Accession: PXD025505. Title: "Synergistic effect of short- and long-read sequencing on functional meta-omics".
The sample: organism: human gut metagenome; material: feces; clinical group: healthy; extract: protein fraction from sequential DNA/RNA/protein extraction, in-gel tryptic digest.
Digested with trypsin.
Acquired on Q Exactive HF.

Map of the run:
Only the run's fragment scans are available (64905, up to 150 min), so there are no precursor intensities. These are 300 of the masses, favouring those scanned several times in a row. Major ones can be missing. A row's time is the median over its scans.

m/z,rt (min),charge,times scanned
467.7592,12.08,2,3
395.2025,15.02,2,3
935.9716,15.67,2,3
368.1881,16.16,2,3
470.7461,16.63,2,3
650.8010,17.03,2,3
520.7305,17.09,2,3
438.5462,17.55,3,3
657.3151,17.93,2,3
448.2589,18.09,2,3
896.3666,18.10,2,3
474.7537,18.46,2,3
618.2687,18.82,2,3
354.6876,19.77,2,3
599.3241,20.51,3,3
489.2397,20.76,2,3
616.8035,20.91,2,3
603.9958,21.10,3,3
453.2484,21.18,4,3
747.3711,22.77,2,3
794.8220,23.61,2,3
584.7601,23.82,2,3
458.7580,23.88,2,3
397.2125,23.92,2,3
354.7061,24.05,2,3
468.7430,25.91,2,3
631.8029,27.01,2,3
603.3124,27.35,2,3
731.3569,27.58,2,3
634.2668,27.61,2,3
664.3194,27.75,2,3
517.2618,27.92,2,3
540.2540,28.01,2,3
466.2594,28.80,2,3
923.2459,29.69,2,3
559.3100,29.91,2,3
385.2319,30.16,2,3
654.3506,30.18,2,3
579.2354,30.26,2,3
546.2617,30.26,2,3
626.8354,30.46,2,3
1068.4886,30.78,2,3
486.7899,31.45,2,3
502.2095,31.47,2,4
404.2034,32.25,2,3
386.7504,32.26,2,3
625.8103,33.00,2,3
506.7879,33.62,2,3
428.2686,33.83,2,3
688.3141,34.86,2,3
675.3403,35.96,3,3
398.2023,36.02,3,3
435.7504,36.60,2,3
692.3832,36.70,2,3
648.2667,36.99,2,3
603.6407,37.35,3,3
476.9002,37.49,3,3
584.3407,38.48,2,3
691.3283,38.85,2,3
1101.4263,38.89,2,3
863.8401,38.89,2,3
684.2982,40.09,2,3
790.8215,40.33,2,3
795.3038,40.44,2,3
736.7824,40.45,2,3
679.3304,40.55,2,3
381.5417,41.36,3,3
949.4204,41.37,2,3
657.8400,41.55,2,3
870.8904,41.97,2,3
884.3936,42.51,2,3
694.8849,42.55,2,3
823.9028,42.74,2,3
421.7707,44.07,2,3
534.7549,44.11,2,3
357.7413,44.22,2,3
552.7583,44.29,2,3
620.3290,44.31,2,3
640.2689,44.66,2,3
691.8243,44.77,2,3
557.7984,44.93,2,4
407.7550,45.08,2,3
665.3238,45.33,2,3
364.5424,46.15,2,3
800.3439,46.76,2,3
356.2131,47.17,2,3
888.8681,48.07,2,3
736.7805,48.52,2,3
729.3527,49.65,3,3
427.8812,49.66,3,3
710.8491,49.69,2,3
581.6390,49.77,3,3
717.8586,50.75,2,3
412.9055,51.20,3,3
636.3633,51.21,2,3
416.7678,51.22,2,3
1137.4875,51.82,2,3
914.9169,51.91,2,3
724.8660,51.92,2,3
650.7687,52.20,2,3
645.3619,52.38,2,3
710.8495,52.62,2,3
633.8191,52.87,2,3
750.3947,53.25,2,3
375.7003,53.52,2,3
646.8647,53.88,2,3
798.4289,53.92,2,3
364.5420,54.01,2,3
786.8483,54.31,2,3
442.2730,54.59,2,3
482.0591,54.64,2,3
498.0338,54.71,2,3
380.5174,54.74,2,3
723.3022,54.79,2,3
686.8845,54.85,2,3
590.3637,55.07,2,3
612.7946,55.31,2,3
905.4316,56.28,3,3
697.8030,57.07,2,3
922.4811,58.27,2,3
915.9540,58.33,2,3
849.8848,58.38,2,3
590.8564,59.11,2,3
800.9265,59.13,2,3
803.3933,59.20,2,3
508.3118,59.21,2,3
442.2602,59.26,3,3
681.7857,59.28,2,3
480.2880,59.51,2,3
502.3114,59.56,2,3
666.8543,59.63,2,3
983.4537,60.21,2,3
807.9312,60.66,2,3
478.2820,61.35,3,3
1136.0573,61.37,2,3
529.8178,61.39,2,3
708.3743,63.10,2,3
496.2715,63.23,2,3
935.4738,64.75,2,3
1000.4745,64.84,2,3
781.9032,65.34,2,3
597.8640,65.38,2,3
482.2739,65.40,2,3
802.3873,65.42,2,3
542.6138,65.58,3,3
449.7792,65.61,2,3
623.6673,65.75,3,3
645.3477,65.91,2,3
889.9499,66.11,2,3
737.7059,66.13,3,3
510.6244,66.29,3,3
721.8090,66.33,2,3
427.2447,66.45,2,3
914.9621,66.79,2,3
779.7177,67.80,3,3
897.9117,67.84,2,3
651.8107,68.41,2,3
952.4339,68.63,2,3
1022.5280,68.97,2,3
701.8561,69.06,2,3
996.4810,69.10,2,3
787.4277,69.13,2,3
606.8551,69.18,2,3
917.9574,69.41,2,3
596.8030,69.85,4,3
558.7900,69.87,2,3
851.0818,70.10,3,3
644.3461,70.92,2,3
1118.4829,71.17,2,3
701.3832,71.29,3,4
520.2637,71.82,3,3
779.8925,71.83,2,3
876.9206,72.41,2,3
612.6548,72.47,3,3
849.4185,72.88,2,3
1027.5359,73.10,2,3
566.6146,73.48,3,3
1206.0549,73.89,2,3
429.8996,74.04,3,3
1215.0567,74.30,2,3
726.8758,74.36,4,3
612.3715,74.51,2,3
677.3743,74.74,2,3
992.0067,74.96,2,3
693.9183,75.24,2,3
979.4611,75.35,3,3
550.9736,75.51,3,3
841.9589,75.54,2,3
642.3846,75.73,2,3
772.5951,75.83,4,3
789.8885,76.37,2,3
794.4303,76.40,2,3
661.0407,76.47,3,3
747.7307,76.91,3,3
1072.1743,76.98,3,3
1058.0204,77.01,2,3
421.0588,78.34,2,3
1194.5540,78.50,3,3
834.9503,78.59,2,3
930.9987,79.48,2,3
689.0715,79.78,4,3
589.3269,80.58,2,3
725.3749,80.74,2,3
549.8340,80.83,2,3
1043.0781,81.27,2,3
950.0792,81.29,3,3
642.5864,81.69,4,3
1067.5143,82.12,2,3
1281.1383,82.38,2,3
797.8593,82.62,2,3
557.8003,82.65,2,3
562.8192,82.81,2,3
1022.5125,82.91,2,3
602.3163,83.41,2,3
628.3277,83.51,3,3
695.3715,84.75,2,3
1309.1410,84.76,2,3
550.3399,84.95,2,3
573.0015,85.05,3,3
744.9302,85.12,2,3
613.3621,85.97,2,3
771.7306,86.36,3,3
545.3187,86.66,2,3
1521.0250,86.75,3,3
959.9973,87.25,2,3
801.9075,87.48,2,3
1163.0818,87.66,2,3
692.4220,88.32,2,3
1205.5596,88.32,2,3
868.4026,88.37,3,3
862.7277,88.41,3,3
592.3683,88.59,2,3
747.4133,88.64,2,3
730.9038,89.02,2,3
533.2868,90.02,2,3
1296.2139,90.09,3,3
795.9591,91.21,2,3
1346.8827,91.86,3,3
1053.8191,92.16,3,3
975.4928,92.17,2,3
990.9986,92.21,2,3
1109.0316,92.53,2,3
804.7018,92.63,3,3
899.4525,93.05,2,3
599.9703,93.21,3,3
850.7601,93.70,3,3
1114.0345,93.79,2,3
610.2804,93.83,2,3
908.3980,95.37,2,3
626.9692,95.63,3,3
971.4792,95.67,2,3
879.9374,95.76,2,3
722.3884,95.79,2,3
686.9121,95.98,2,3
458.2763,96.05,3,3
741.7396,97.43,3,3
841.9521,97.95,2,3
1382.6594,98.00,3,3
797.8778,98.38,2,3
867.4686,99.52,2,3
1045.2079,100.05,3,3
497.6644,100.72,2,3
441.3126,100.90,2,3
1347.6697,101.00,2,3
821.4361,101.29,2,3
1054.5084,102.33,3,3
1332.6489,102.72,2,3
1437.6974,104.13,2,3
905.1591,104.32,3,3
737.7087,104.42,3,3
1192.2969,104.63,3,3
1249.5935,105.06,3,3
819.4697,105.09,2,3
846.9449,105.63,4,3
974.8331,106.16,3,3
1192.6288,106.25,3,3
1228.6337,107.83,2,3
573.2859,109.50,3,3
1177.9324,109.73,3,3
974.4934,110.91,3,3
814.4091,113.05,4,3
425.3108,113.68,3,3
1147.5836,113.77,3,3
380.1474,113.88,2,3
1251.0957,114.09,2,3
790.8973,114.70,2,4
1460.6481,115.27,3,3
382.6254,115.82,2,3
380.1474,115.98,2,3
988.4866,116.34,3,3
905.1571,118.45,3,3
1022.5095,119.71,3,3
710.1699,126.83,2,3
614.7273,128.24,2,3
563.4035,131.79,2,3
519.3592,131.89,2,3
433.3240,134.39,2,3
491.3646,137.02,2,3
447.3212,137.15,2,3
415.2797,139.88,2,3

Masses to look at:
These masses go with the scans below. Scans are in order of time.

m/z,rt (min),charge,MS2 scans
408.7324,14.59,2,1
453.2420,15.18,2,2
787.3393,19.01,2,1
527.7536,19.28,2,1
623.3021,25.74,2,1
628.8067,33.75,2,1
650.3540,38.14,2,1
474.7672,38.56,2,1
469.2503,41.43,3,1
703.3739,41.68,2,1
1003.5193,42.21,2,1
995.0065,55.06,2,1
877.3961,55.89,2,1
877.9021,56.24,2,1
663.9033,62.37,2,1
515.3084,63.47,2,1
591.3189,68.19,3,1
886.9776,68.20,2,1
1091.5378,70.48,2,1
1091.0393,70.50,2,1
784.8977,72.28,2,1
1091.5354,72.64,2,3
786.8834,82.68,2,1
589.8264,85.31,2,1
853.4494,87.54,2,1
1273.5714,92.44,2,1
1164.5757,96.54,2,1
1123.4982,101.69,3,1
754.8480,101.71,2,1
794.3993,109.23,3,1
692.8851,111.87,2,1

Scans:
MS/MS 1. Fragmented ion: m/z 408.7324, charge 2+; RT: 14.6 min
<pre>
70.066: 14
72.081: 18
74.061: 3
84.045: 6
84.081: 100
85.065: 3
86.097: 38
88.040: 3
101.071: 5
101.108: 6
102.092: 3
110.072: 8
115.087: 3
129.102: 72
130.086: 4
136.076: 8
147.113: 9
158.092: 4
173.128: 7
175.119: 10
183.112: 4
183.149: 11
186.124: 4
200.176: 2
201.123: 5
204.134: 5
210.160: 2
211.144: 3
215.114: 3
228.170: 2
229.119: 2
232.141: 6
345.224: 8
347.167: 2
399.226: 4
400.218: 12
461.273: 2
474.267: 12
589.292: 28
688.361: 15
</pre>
Ranking:
- KVDEIGR	90%
Ions assigned:
72.081	V immonium
84.045	E-H2O immonium
84.081	K-NH3 immonium
86.097	L/I immonium
88.040	D immonium
101.108	a1
158.092	y1-NH3
175.119	y1
200.176	a2
210.160	b2-H2O
211.144	b2-NH3
215.114	y2-NH3
228.170	b2
232.141	y2
345.224	y3
400.218	p-NH3^2
474.267	y4
589.292	y5
688.361	y6

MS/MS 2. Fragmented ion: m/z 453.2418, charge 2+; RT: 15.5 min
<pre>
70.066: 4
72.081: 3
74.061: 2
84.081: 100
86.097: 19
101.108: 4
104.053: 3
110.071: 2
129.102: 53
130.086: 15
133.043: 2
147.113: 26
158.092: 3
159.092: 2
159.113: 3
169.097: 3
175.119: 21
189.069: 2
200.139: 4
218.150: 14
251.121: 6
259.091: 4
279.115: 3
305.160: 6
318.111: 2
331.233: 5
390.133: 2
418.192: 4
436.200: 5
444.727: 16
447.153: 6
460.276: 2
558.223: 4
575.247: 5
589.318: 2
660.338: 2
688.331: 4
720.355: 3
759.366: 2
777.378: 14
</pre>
Ranking:
- KGMEEIAK	99%
Ions assigned:
84.081	K-NH3 immonium
86.097	L/I immonium
101.108	a1
104.053	M immonium
129.102	y1-H2O
130.086	y1-NH3
147.113	y1
169.097	b2-NH3
200.139	y2-H2O
218.150	y2
318.111	internal GME
331.233	y3
390.133	internal MEE
444.727	p-NH3^2
447.153	internal GMEE
460.276	y4
558.223	b5-NH3
575.247	b5
589.318	y5
660.338	a6
688.331	b6
720.355	y6
759.366	b7
777.378	y7

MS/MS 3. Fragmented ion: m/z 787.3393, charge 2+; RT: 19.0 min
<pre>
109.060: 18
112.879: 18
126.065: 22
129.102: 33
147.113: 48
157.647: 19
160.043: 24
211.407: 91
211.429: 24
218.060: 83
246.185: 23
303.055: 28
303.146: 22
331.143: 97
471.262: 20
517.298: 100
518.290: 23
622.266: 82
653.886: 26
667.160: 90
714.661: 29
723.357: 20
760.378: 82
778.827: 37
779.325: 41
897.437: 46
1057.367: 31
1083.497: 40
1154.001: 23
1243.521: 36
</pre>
Ranking:
- C[Carbamidomethyl]GIC[Carbamidomethyl]GEHGGEPSSVK	99%
Ions assigned:
129.102	y1-H2O
147.113	y1
218.060	b2
246.185	y2
303.146	a3
331.143	b3
517.298	y5
622.266	y12^2
760.378	y8
778.827	p-NH3^2
779.325	p-NH3^2 M+1
897.437	y9
1057.367	b10
1083.497	y11
1243.521	y12

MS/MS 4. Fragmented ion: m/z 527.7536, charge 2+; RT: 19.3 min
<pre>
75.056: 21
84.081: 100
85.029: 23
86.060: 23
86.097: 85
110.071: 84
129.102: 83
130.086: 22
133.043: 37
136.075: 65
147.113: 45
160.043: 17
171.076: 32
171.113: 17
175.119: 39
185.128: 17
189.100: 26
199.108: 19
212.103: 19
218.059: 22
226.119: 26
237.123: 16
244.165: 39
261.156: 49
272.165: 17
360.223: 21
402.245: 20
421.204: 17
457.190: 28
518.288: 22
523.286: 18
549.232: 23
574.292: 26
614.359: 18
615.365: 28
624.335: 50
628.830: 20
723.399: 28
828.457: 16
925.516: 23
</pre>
Ranking: unassigned

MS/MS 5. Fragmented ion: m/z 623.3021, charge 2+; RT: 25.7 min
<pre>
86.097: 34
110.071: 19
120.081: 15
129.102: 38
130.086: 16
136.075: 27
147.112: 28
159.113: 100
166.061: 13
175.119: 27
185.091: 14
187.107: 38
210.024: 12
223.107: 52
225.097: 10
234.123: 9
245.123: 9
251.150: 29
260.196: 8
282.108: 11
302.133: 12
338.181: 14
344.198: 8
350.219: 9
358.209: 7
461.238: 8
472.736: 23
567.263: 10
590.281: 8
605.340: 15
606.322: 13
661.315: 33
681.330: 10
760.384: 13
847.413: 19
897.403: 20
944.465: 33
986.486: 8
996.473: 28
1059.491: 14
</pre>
Ranking:
- SVDPSVAEEANK	99%
Ions assigned:
129.102	y1-H2O
130.086	y1-NH3
147.112	y1
159.113	a2
185.091	internal PS
187.107	b2
302.133	b3
461.238	y4
472.736	y9^2
590.281	y5
661.315	y6
760.384	y7
847.413	y8
944.465	y9
1059.491	y10

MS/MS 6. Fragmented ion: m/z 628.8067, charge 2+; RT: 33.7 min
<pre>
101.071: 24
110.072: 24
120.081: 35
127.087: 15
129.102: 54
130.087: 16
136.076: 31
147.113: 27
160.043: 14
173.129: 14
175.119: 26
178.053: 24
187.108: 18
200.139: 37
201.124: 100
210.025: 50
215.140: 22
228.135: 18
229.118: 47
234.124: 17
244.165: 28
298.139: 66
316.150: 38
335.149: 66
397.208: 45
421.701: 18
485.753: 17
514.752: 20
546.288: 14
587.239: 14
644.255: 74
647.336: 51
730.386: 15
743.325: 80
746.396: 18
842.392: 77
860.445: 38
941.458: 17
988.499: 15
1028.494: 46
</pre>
Ranking:
- DISVVVGHDC[Carbamidomethyl]R	99%
Ions assigned:
110.072	H immonium
175.119	y1
187.108	internal SV
201.124	a2
229.118	b2
298.139	b3-H2O
316.150	b3
335.149	y2
397.208	b4-H2O
421.701	y7^2
514.752	y9^2
587.239	y4
644.255	y5
743.325	y6
842.392	y7
941.458	y8
1028.494	y9

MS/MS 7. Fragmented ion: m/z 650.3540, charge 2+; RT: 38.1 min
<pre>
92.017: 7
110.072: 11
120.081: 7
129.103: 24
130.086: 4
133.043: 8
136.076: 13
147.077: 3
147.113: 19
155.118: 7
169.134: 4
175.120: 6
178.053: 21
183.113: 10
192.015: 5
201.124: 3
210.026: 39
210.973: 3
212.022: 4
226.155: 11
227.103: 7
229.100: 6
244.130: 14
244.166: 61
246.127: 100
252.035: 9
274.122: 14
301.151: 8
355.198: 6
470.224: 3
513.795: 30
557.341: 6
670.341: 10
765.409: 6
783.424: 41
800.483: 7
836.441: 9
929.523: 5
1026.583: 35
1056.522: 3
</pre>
Ranking:
- C[Carbamidomethyl]LPEKDSLLPK	99%
Ions assigned:
129.103	y1-H2O
130.086	y1-NH3
133.043	a1
147.113	y1
183.113	internal SL-H2O
201.124	internal SL
226.155	y2-H2O
227.103	internal PE
244.130	internal KD
244.166	y2
246.127	a2
274.122	b2
355.198	internal PEK
470.224	internal PEKD
513.795	y9^2
670.341	internal PEKDSL
800.483	y7
929.523	y8
1026.583	y9

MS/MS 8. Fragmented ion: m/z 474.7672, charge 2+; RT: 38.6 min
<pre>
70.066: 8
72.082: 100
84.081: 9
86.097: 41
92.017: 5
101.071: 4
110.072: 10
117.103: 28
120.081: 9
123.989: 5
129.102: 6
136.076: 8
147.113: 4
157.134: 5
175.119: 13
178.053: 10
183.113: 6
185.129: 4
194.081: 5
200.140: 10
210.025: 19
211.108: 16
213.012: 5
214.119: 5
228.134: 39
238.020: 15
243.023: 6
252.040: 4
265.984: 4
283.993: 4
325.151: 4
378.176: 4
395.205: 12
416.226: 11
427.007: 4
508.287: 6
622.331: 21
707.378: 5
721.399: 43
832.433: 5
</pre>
Ranking:
- VQVNLGYR	99%
Ions assigned:
72.082	V immonium
86.097	L/I immonium
101.071	Q immonium
136.076	Y immonium
175.119	y1
200.140	a2
211.108	b2-NH3
214.119	internal VN
228.134	b2
378.176	y3-NH3
395.205	y3
508.287	y4
622.331	y5
721.399	y6
832.433	y7-NH3

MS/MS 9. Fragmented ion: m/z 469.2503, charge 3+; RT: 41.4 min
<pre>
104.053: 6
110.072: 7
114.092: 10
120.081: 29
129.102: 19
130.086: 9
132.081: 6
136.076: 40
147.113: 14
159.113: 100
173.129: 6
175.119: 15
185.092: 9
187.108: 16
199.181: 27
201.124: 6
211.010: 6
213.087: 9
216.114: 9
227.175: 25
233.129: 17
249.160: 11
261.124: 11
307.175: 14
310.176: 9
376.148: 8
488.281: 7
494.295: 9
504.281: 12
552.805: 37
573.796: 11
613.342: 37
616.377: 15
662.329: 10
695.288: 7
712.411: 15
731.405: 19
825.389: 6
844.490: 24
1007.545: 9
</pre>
Ranking:
- SVDPYLDKEALR	95%
Ions assigned:
136.076	Y immonium
159.113	a2
175.119	y1
185.092	internal DP-CO
187.108	b2
213.087	internal DP
233.129	internal PY-CO
261.124	internal PY
376.148	internal DPY
488.281	y4
504.281	y8^2
552.805	y9^2
616.377	y5
731.405	y6
844.490	y7
1007.545	y8

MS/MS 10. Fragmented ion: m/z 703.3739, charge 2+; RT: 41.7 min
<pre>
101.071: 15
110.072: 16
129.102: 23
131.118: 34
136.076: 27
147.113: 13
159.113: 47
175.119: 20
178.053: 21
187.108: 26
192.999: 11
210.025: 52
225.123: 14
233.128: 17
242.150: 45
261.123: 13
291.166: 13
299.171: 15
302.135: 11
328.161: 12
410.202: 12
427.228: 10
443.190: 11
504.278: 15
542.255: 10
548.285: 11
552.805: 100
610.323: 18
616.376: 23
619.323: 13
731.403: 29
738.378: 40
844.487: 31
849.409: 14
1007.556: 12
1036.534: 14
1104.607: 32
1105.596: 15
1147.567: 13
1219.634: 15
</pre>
Same neutral mass as scan 9, at another charge and at about the same time. Recurring here: scan 9's b2, y1, y5, y6, y7, y8, y8^2 and y9^2.
Ranking:
- SVDPYLDKEALR	90%
Ions assigned:
136.076	Y immonium
159.113	a2
175.119	y1
187.108	b2
233.128	internal PY-CO
261.123	internal PY
302.135	b3
504.278	y8^2
552.805	y9^2
610.323	y10^2
616.376	y5
731.403	y6
844.487	y7
1007.556	y8
1104.607	y9
1219.634	y10

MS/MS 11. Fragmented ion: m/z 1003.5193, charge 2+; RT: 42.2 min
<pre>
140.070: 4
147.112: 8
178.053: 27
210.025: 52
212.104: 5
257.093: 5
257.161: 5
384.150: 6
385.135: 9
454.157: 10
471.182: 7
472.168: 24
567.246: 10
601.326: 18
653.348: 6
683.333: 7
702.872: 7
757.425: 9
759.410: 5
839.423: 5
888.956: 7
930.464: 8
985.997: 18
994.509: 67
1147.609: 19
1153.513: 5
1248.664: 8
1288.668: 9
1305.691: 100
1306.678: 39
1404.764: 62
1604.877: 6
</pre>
Ranking:
- QTGDSIVGTNYIRPSAAQK	99%
Ions assigned:
147.112	y1
212.104	b2-H2O
257.161	y2-H2O
384.150	b4-H2O
385.135	b4-NH3
471.182	b5-H2O
472.168	b5-NH3
601.326	y6
653.348	y12^2
683.333	b7-H2O
702.872	y13^2
757.425	y7
888.956	y17^2
930.464	b18^2
994.509	p-H2O^2
1147.609	y10
1248.664	y11
1288.668	y12-NH3
1305.691	y12
1404.764	y13
1604.877	y15

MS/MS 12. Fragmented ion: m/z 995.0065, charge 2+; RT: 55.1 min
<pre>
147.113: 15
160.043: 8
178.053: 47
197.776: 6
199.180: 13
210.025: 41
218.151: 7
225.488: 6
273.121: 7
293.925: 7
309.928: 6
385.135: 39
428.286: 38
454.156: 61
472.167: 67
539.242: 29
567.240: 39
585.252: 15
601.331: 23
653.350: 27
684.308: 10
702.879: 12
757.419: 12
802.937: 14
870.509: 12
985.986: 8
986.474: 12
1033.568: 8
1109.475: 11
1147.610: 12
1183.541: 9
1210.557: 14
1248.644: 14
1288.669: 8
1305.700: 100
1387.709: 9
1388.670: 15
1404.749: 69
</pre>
Compared with scan 11, the neutral mass is about 17.03 Da lighter. Shared peaks include scan 11's y6, y7, y10, y11, y12, y12^2, y13 and y13^2.
Ranking:
- [Gln->pyro-Glu]-QTGDSIVGTNYIRPSAAQK	99%
Ions assigned:
147.113	y1
385.135	b4
454.156	b5-H2O
472.167	b5
567.240	b6-H2O
585.252	b6
601.331	y6
653.350	y12^2
684.308	b7
702.879	y13^2
757.419	y7
802.937	y15^2
870.509	y8
985.986	p-H2O^2
986.474	p-NH3^2
1033.568	y9
1147.610	y10
1248.644	y11
1288.669	y12-NH3
1305.700	y12
1387.709	y13-NH3
1388.670	b13
1404.749	y13

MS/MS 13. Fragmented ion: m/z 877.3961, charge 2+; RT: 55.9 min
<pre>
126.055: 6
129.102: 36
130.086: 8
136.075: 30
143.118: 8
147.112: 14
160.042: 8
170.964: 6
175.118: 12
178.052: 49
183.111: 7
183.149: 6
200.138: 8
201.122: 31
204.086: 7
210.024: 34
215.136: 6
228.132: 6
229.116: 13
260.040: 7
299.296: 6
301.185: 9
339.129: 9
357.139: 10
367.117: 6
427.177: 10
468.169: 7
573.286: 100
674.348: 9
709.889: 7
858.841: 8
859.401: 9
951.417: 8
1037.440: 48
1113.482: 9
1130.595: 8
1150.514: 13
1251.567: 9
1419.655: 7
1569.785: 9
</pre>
Ranking:
- VEDGTTISDFDPEEAK picked at isotope +1	90%
Ions assigned:
129.102	y1-H2O
130.086	y1-NH3
147.112	y1
200.138	y2-H2O
201.122	a2
229.116	b2
573.286	y5
1037.440	y9
1150.514	y10
1251.567	y11

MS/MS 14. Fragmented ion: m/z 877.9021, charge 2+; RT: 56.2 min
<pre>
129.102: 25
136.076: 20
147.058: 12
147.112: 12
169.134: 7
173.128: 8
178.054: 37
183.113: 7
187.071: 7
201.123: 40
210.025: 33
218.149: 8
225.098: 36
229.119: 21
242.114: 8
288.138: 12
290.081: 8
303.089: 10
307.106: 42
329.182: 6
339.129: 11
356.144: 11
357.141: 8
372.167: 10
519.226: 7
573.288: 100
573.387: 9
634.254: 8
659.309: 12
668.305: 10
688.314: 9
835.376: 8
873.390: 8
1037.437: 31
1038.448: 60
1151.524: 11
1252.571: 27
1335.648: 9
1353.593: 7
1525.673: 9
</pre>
Ranking:
- VEDGTTISDFDPEEAK picked at isotope +2	90%
Ions assigned:
129.102	y1-H2O
147.112	y1
201.123	a2
218.149	y2
229.119	b2
329.182	y3-H2O
356.144	internal PEE
519.226	y9^2
573.288	y5
668.305	y12-NH3^2
688.314	y6
835.376	y7
1037.437	y9
1038.448	y9 M+1

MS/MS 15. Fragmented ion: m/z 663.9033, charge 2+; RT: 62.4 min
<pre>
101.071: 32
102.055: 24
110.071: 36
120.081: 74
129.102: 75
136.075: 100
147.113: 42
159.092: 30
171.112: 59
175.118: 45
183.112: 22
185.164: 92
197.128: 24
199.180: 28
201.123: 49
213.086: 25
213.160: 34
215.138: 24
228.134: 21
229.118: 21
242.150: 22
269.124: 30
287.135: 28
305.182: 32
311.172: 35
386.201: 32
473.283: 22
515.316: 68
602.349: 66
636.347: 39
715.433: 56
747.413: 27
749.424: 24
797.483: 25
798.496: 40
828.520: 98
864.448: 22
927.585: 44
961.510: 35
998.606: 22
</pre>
Ranking:
- IGASAVILSPIASK	99%
Ions assigned:
129.102	y1-H2O
147.113	y1
171.112	b2
242.150	b3
287.135	internal GASA
305.182	y3
311.172	b4-H2O
515.316	y5
602.349	y6
715.433	y7
828.520	y8
927.585	y9
Probably co-isolated: VINLDKESEPDIYNAIR/3 at m/z 663.68, with y1 175.118, b2 213.160, y4 473.283, y5 636.347, y6 749.424, y8 961.510

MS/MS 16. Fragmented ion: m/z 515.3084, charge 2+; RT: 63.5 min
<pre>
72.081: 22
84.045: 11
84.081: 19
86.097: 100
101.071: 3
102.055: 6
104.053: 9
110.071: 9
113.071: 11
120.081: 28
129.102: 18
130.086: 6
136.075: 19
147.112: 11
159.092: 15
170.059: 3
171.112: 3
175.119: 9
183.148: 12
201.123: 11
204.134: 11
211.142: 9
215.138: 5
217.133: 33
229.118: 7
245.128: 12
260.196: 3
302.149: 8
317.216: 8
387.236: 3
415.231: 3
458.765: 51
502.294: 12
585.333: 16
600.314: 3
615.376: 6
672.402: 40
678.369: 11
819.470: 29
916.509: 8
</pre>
Ranking:
- IPFGIGQIGK	99%
Ions assigned:
84.045	Q-NH3 immonium
84.081	K-NH3 immonium
86.097	L/I immonium
101.071	Q immonium
120.081	F immonium
129.102	y1-H2O
130.086	y1-NH3
147.112	y1
171.112	internal GI
183.148	a2
204.134	y2
211.142	b2
217.133	internal PF-CO
245.128	internal PF
302.149	internal PFG
317.216	y3
387.236	a4
415.231	b4
458.765	y9^2
502.294	y5
585.333	b6
600.314	internal PFGIGQ
615.376	y6
672.402	y7
819.470	y8
916.509	y9

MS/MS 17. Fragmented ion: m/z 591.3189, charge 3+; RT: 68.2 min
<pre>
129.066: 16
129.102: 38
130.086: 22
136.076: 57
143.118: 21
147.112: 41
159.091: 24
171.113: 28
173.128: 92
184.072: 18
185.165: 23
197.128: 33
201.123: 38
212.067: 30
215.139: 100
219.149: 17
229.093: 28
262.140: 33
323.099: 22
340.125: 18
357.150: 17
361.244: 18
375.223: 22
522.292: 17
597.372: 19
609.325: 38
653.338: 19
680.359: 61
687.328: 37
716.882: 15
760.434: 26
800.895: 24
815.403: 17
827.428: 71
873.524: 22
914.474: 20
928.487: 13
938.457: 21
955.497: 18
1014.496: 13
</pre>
Ranking:
- EIPTGSWQLYHVTLK	90%
Ions assigned:
129.102	y1-H2O
130.086	y1-NH3
136.076	Y immonium
147.112	y1
159.091	W immonium
215.139	a2
361.244	y3
597.372	y5
716.882	y12^2
760.434	y6
873.524	y7

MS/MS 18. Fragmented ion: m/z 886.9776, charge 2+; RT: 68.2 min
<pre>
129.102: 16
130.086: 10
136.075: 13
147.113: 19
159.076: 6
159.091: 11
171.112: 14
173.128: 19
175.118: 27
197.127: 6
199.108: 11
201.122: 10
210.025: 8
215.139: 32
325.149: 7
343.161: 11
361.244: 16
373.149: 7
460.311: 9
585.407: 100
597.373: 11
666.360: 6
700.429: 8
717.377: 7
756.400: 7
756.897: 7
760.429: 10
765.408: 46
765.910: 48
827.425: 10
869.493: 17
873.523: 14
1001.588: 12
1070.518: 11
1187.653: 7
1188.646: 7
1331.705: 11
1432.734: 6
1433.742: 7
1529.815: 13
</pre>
Ranking:
- EIPTGSWQLYHVTLK picked at isotope +1	99%
Ions assigned:
129.102	y1-H2O
130.086	y1-NH3
136.075	Y immonium
147.113	y1
159.076	internal TG
159.091	W immonium
171.112	internal PT-CO
173.128	internal VT-CO
199.108	internal PT
201.122	internal VT
215.139	a2
343.161	internal PTGS
361.244	y3
460.311	y4
597.373	y5
666.360	y11^2
756.400	y13-H2O^2
756.897	y13-NH3^2
760.429	y6
765.408	y13^2
765.910	y13^2 M+1
873.523	y7
1001.588	y8
1187.653	y9
1331.705	y11
1432.734	y12
1433.742	y12 M+1
1529.815	y13

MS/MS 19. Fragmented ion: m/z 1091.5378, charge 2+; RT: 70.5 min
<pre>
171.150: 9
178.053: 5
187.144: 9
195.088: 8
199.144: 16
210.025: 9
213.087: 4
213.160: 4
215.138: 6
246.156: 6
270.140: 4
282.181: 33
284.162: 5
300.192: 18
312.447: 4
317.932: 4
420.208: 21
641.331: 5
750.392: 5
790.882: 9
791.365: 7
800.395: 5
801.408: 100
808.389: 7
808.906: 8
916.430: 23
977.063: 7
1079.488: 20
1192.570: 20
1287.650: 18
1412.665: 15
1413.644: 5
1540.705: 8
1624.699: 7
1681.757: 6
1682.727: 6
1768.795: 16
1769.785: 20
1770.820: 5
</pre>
Ranking:
- VVTISGPDGYIYDPNGISGEK picked at isotope +1	99%
Ions assigned:
171.150	a2
187.144	internal TI-CO
199.144	b2
213.087	internal PD
215.138	internal TI
282.181	b3-H2O
300.192	b3
420.208	y4
801.408	y8
916.430	y9
1079.488	y10
1192.570	y11
1412.665	y13
1681.757	y16
1768.795	y17
1769.785	y17 M+1

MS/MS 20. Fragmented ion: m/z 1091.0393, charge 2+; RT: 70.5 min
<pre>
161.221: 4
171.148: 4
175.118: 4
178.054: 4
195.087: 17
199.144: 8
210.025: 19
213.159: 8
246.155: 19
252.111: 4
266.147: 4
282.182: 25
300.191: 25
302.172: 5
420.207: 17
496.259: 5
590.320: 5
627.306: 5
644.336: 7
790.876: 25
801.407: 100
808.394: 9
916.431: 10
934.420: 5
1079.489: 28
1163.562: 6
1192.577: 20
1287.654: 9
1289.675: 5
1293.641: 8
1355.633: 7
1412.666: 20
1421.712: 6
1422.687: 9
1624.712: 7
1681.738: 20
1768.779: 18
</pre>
Ranking:
- VVTISGPDGYIYDPNGISGEK	99%
Ions assigned:
171.148	a2
199.144	b2
282.182	b3-H2O
300.191	b3
302.172	internal TIS
420.207	y4
590.320	y6
801.407	y8
916.431	y9
1079.489	y10
1192.577	y11
1355.633	y12
1412.666	y13
1624.712	y15
1681.738	y16
1768.779	y17

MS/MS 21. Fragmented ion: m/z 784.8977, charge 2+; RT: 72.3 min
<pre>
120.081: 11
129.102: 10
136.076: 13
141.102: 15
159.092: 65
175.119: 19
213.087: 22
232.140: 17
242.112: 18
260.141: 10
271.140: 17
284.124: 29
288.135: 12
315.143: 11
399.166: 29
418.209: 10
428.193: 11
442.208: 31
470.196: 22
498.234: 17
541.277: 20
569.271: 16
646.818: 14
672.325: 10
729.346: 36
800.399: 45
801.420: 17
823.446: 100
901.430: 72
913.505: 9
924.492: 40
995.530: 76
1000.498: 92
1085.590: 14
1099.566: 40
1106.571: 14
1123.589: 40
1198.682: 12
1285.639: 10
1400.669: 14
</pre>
Ranking:
- GTTWQATPGLFAYR	90%
Ions assigned:
120.081	F immonium
136.076	Y immonium
159.092	W immonium
175.119	y1
242.112	b3-H2O
428.193	b4-H2O
646.818	y11-NH3^2
823.446	y7
924.492	y8
995.530	y9
1106.571	y10-NH3
1123.589	y10

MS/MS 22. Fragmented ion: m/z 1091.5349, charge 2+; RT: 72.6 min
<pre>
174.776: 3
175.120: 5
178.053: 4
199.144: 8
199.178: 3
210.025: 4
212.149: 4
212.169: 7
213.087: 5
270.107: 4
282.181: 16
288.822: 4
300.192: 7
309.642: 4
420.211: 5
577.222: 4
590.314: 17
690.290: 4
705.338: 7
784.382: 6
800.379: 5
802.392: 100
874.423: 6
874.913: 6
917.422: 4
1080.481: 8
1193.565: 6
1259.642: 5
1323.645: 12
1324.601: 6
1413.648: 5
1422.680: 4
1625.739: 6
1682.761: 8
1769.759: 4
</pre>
Against scan 20, the neutral mass is about 0.99 Da heavier. Recurring here: scan 20's b2, b3, y4 and y6. Shifted by that mass: scan 20's y8 to 802.392, y9 to 917.422, y10 to 1080.481, y11 to 1193.565, y13 to 1413.648.
Ranking:
- VVTISGPDGYIYDPN[Deamidated]GISGEK	99%
Ions assigned:
199.144	b2
213.087	internal PD
270.107	internal GPD
282.181	b3-H2O
300.192	b3
420.211	y4
590.314	y6
705.338	y7
784.382	y8-H2O
802.392	y8
917.422	y9
1080.481	y10
1193.565	y11
1413.648	y13
1625.739	y15
1682.761	y16
1769.759	y17

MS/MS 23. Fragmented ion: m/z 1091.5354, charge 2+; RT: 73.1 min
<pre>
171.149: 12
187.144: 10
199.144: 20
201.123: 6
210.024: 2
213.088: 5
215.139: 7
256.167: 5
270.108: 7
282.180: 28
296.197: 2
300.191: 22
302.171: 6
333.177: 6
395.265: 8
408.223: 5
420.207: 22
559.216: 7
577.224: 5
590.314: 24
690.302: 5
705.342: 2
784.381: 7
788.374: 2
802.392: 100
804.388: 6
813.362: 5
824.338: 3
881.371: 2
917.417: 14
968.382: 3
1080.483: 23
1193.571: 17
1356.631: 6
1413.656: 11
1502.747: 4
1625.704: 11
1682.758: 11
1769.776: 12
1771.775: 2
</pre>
The same precursor as scan 22. Recurring here: scan 22's y7, y8, y9, y10, y11, y13, y16 and y17.
Ranking:
- VVTISGPDGYIYDPN[Deamidated]GISGEK	99%
Ions assigned:
171.149	a2
187.144	internal TI-CO
199.144	b2
201.123	internal VT
213.088	internal PD
215.139	internal TI
270.108	internal GPD
282.180	b3-H2O
300.191	b3
302.171	internal TIS
333.177	y3
395.265	b4-H2O
420.207	y4
590.314	y6
705.342	y7
784.381	y8-H2O
802.392	y8
813.362	y15^2
917.417	y9
1080.483	y10
1193.571	y11
1356.631	y12
1413.656	y13
1682.758	y16
1769.776	y17

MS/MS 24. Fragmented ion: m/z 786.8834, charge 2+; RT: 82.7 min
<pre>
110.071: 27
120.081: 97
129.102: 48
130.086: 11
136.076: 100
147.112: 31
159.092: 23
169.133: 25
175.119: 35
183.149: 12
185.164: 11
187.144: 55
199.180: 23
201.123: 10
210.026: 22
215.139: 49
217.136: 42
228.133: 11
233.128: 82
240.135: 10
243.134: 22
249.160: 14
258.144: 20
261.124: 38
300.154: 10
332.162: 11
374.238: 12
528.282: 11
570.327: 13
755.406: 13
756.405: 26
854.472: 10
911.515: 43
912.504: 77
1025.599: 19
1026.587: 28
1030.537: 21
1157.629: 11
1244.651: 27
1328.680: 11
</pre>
Ranking:
- PYADDVVEYFVQK	35%
Ions assigned:
120.081	F immonium
129.102	y1-H2O
130.086	y1-NH3
136.076	Y immonium
147.112	y1
233.128	a2
258.144	y2-NH3
261.124	b2
332.162	b3
374.238	y3

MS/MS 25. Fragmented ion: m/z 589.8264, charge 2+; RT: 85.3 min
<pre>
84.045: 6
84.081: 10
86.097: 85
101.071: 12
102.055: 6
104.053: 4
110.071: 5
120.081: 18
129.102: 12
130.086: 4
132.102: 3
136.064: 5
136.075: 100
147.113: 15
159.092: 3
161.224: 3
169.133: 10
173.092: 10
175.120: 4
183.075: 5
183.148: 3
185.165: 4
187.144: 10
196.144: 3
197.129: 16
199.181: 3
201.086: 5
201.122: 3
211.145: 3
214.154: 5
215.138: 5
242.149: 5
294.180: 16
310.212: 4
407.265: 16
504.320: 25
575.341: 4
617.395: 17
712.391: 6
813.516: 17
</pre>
Ranking:
- DSYPVLPIFK	90%
Ions assigned:
84.081	K-NH3 immonium
86.097	L/I immonium
120.081	F immonium
129.102	y1-H2O
130.086	y1-NH3
136.075	Y immonium
147.113	y1
169.133	internal PV-CO
183.148	internal LP-CO
197.129	internal PV
211.145	internal LP
294.180	y2
310.212	internal PVL
407.265	y3
504.320	y4
617.395	y5
813.516	y7

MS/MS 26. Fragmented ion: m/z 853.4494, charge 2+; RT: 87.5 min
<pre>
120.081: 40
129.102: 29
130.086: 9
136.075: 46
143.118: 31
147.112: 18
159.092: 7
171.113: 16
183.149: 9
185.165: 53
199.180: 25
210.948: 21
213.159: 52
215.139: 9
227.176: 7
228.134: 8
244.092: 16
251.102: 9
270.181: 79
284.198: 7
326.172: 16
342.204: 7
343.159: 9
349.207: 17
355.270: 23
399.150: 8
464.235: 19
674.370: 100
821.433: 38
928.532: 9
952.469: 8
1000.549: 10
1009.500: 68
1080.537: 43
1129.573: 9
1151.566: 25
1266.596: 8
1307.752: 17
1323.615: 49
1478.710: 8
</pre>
Ranking:
- VLGIGDAAGMFPIDTTK	99%
Ions assigned:
120.081	F immonium
129.102	y1-H2O
130.086	y1-NH3
143.118	internal LG-CO
147.112	y1
171.113	internal LG
185.165	a2
213.159	b2
228.134	internal GIG
244.092	internal GDA
270.181	b3
284.198	internal LGI
326.172	internal PID
343.159	internal GIGD
349.207	y3
464.235	y4
674.370	y6
821.433	y7
952.469	y8
1009.500	y9
1080.537	y10
1129.573	b12
1151.566	y11
1266.596	y12
1323.615	y13

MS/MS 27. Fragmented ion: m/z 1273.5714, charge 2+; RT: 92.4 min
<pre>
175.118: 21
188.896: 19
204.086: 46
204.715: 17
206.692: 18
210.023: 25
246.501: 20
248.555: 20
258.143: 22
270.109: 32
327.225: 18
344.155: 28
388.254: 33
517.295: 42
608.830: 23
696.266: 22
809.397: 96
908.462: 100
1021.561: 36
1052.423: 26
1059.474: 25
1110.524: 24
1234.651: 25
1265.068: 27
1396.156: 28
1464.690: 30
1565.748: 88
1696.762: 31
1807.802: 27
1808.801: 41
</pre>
Ranking:
- AYGPDGC[Carbamidomethyl]QMTDDAAAIVYEEIQK picked at isotope +1	90%
Ions assigned:
258.143	y2-NH3
388.254	y3
517.295	y4
608.830	y11-H2O^2
809.397	y6
908.462	y7
1021.561	y8
1234.651	y11
1464.690	y13
1565.748	y14
1696.762	y15
1807.802	y16-NH3
1808.801	y16-NH3 M+1

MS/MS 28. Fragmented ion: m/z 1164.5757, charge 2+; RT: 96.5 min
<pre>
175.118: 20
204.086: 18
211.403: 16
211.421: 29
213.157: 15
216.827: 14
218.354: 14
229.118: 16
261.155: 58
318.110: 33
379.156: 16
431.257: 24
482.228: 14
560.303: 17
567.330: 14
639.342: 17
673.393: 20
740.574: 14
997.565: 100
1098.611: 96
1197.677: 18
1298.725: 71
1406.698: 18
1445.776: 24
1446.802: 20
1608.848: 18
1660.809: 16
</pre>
Ranking:
- MGELSSDYFTVTPQVLEAVGGK	99%
Ions assigned:
213.157	internal VL
261.155	y3
318.110	b3
431.257	y5
560.303	y6
673.393	y7
997.565	y10
1098.611	y11
1197.677	y12
1298.725	y13
1445.776	y14
1608.848	y15

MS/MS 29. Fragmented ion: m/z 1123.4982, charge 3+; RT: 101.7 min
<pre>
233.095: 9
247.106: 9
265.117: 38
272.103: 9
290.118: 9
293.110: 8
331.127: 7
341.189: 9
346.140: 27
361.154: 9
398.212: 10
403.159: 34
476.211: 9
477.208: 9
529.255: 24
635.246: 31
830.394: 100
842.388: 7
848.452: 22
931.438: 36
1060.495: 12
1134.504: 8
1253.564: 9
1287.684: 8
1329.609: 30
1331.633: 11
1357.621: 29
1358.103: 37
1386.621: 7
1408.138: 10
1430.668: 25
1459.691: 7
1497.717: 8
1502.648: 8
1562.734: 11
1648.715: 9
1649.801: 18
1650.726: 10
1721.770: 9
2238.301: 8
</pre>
Ranking:
- EYAGMTPLGMTFSEMASMTGGGVQTPGFMGHGK picked at isotope +3	90%
Ions assigned:
233.095	internal MT
265.117	a2
293.110	b2
341.189	y3
346.140	b3-H2O
361.154	internal AGMT
398.212	y4
403.159	b4-H2O
529.255	y5
635.246	b6-H2O
830.394	y8
931.438	y9
1134.504	b11-H2O
1329.609	y14
1386.621	b13
1430.668	y15
1648.715	y17

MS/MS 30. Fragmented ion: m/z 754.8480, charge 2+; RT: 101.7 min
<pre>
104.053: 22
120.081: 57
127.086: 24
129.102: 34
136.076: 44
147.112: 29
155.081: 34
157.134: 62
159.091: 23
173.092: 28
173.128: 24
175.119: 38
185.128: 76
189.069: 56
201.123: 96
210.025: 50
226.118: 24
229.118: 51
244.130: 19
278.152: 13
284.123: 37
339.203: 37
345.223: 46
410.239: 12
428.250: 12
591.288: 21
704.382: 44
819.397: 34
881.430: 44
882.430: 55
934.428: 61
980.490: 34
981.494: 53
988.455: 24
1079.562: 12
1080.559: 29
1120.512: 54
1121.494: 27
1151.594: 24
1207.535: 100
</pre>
Ranking:
- MGISWDDLMDLGR	99%
Ions assigned:
104.053	M immonium
159.091	W immonium
175.119	y1
189.069	b2
345.223	y3
591.288	y5
704.382	y6
819.397	y7
934.428	y8
1120.512	y9
1207.535	y10

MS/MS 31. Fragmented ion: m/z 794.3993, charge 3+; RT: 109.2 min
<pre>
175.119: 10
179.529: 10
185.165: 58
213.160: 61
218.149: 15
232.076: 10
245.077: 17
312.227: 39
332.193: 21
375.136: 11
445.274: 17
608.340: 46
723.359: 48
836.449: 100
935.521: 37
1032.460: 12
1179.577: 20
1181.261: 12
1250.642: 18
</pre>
Ranking:
- VIVAMGSVC[Carbamidomethyl]DVADEVIDYLNAK	99%
Ions assigned:
185.165	a2
213.160	b2
218.149	y2
245.077	internal DE
312.227	b3
332.193	y3
445.274	y4
608.340	y5
723.359	y6
836.449	y7
935.521	y8
1179.577	y10
1250.642	y11

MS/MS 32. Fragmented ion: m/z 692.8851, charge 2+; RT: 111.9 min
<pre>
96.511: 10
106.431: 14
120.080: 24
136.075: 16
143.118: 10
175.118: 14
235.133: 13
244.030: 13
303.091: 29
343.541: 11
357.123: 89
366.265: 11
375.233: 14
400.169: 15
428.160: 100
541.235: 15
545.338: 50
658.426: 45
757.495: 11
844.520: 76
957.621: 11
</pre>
Ranking:
- [Gln->pyro-Glu]-QMNALSVLGLLSR	99%
Ions assigned:
175.118	y1
357.123	b3
375.233	y3
428.160	b4
541.235	b5
545.338	y5
658.426	y6
757.495	y7
844.520	y8
957.621	y9

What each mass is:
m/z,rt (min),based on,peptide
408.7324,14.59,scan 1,KVDEIGR
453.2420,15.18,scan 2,KGMEEIAK
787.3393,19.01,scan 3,C[Carbamidomethyl]GIC[Carbamidomethyl]GEHGGEPSSVK
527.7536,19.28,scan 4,unknown
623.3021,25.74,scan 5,SVDPSVAEEANK
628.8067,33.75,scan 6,DISVVVGHDC[Carbamidomethyl]R
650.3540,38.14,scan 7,C[Carbamidomethyl]LPEKDSLLPK
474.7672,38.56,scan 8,VQVNLGYR
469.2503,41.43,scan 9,SVDPYLDKEALR
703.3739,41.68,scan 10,SVDPYLDKEALR
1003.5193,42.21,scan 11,QTGDSIVGTNYIRPSAAQK
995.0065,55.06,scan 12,[Gln->pyro-Glu]-QTGDSIVGTNYIRPSAAQK
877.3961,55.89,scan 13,VEDGTTISDFDPEEAK picked at isotope +1
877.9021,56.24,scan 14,VEDGTTISDFDPEEAK picked at isotope +2
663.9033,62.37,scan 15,IGASAVILSPIASK
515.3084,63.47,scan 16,IPFGIGQIGK
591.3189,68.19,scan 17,EIPTGSWQLYHVTLK
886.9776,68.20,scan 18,EIPTGSWQLYHVTLK picked at isotope +1
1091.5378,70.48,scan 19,VVTISGPDGYIYDPNGISGEK picked at isotope +1
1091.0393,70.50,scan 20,VVTISGPDGYIYDPNGISGEK
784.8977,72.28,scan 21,GTTWQATPGLFAYR
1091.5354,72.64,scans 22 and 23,VVTISGPDGYIYDPN[Deamidated]GISGEK
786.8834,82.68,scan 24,PYADDVVEYFVQK (only a guess)
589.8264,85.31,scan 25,DSYPVLPIFK
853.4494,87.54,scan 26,VLGIGDAAGMFPIDTTK
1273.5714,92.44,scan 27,AYGPDGC[Carbamidomethyl]QMTDDAAAIVYEEIQK picked at isotope +1
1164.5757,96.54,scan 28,MGELSSDYFTVTPQVLEAVGGK
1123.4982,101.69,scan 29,EYAGMTPLGMTFSEMASMTGGGVQTPGFMGHGK picked at isotope +3
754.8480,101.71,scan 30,MGISWDDLMDLGR
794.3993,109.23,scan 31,VIVAMGSVC[Carbamidomethyl]DVADEVIDYLNAK
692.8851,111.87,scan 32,[Gln->pyro-Glu]-QMNALSVLGLLSR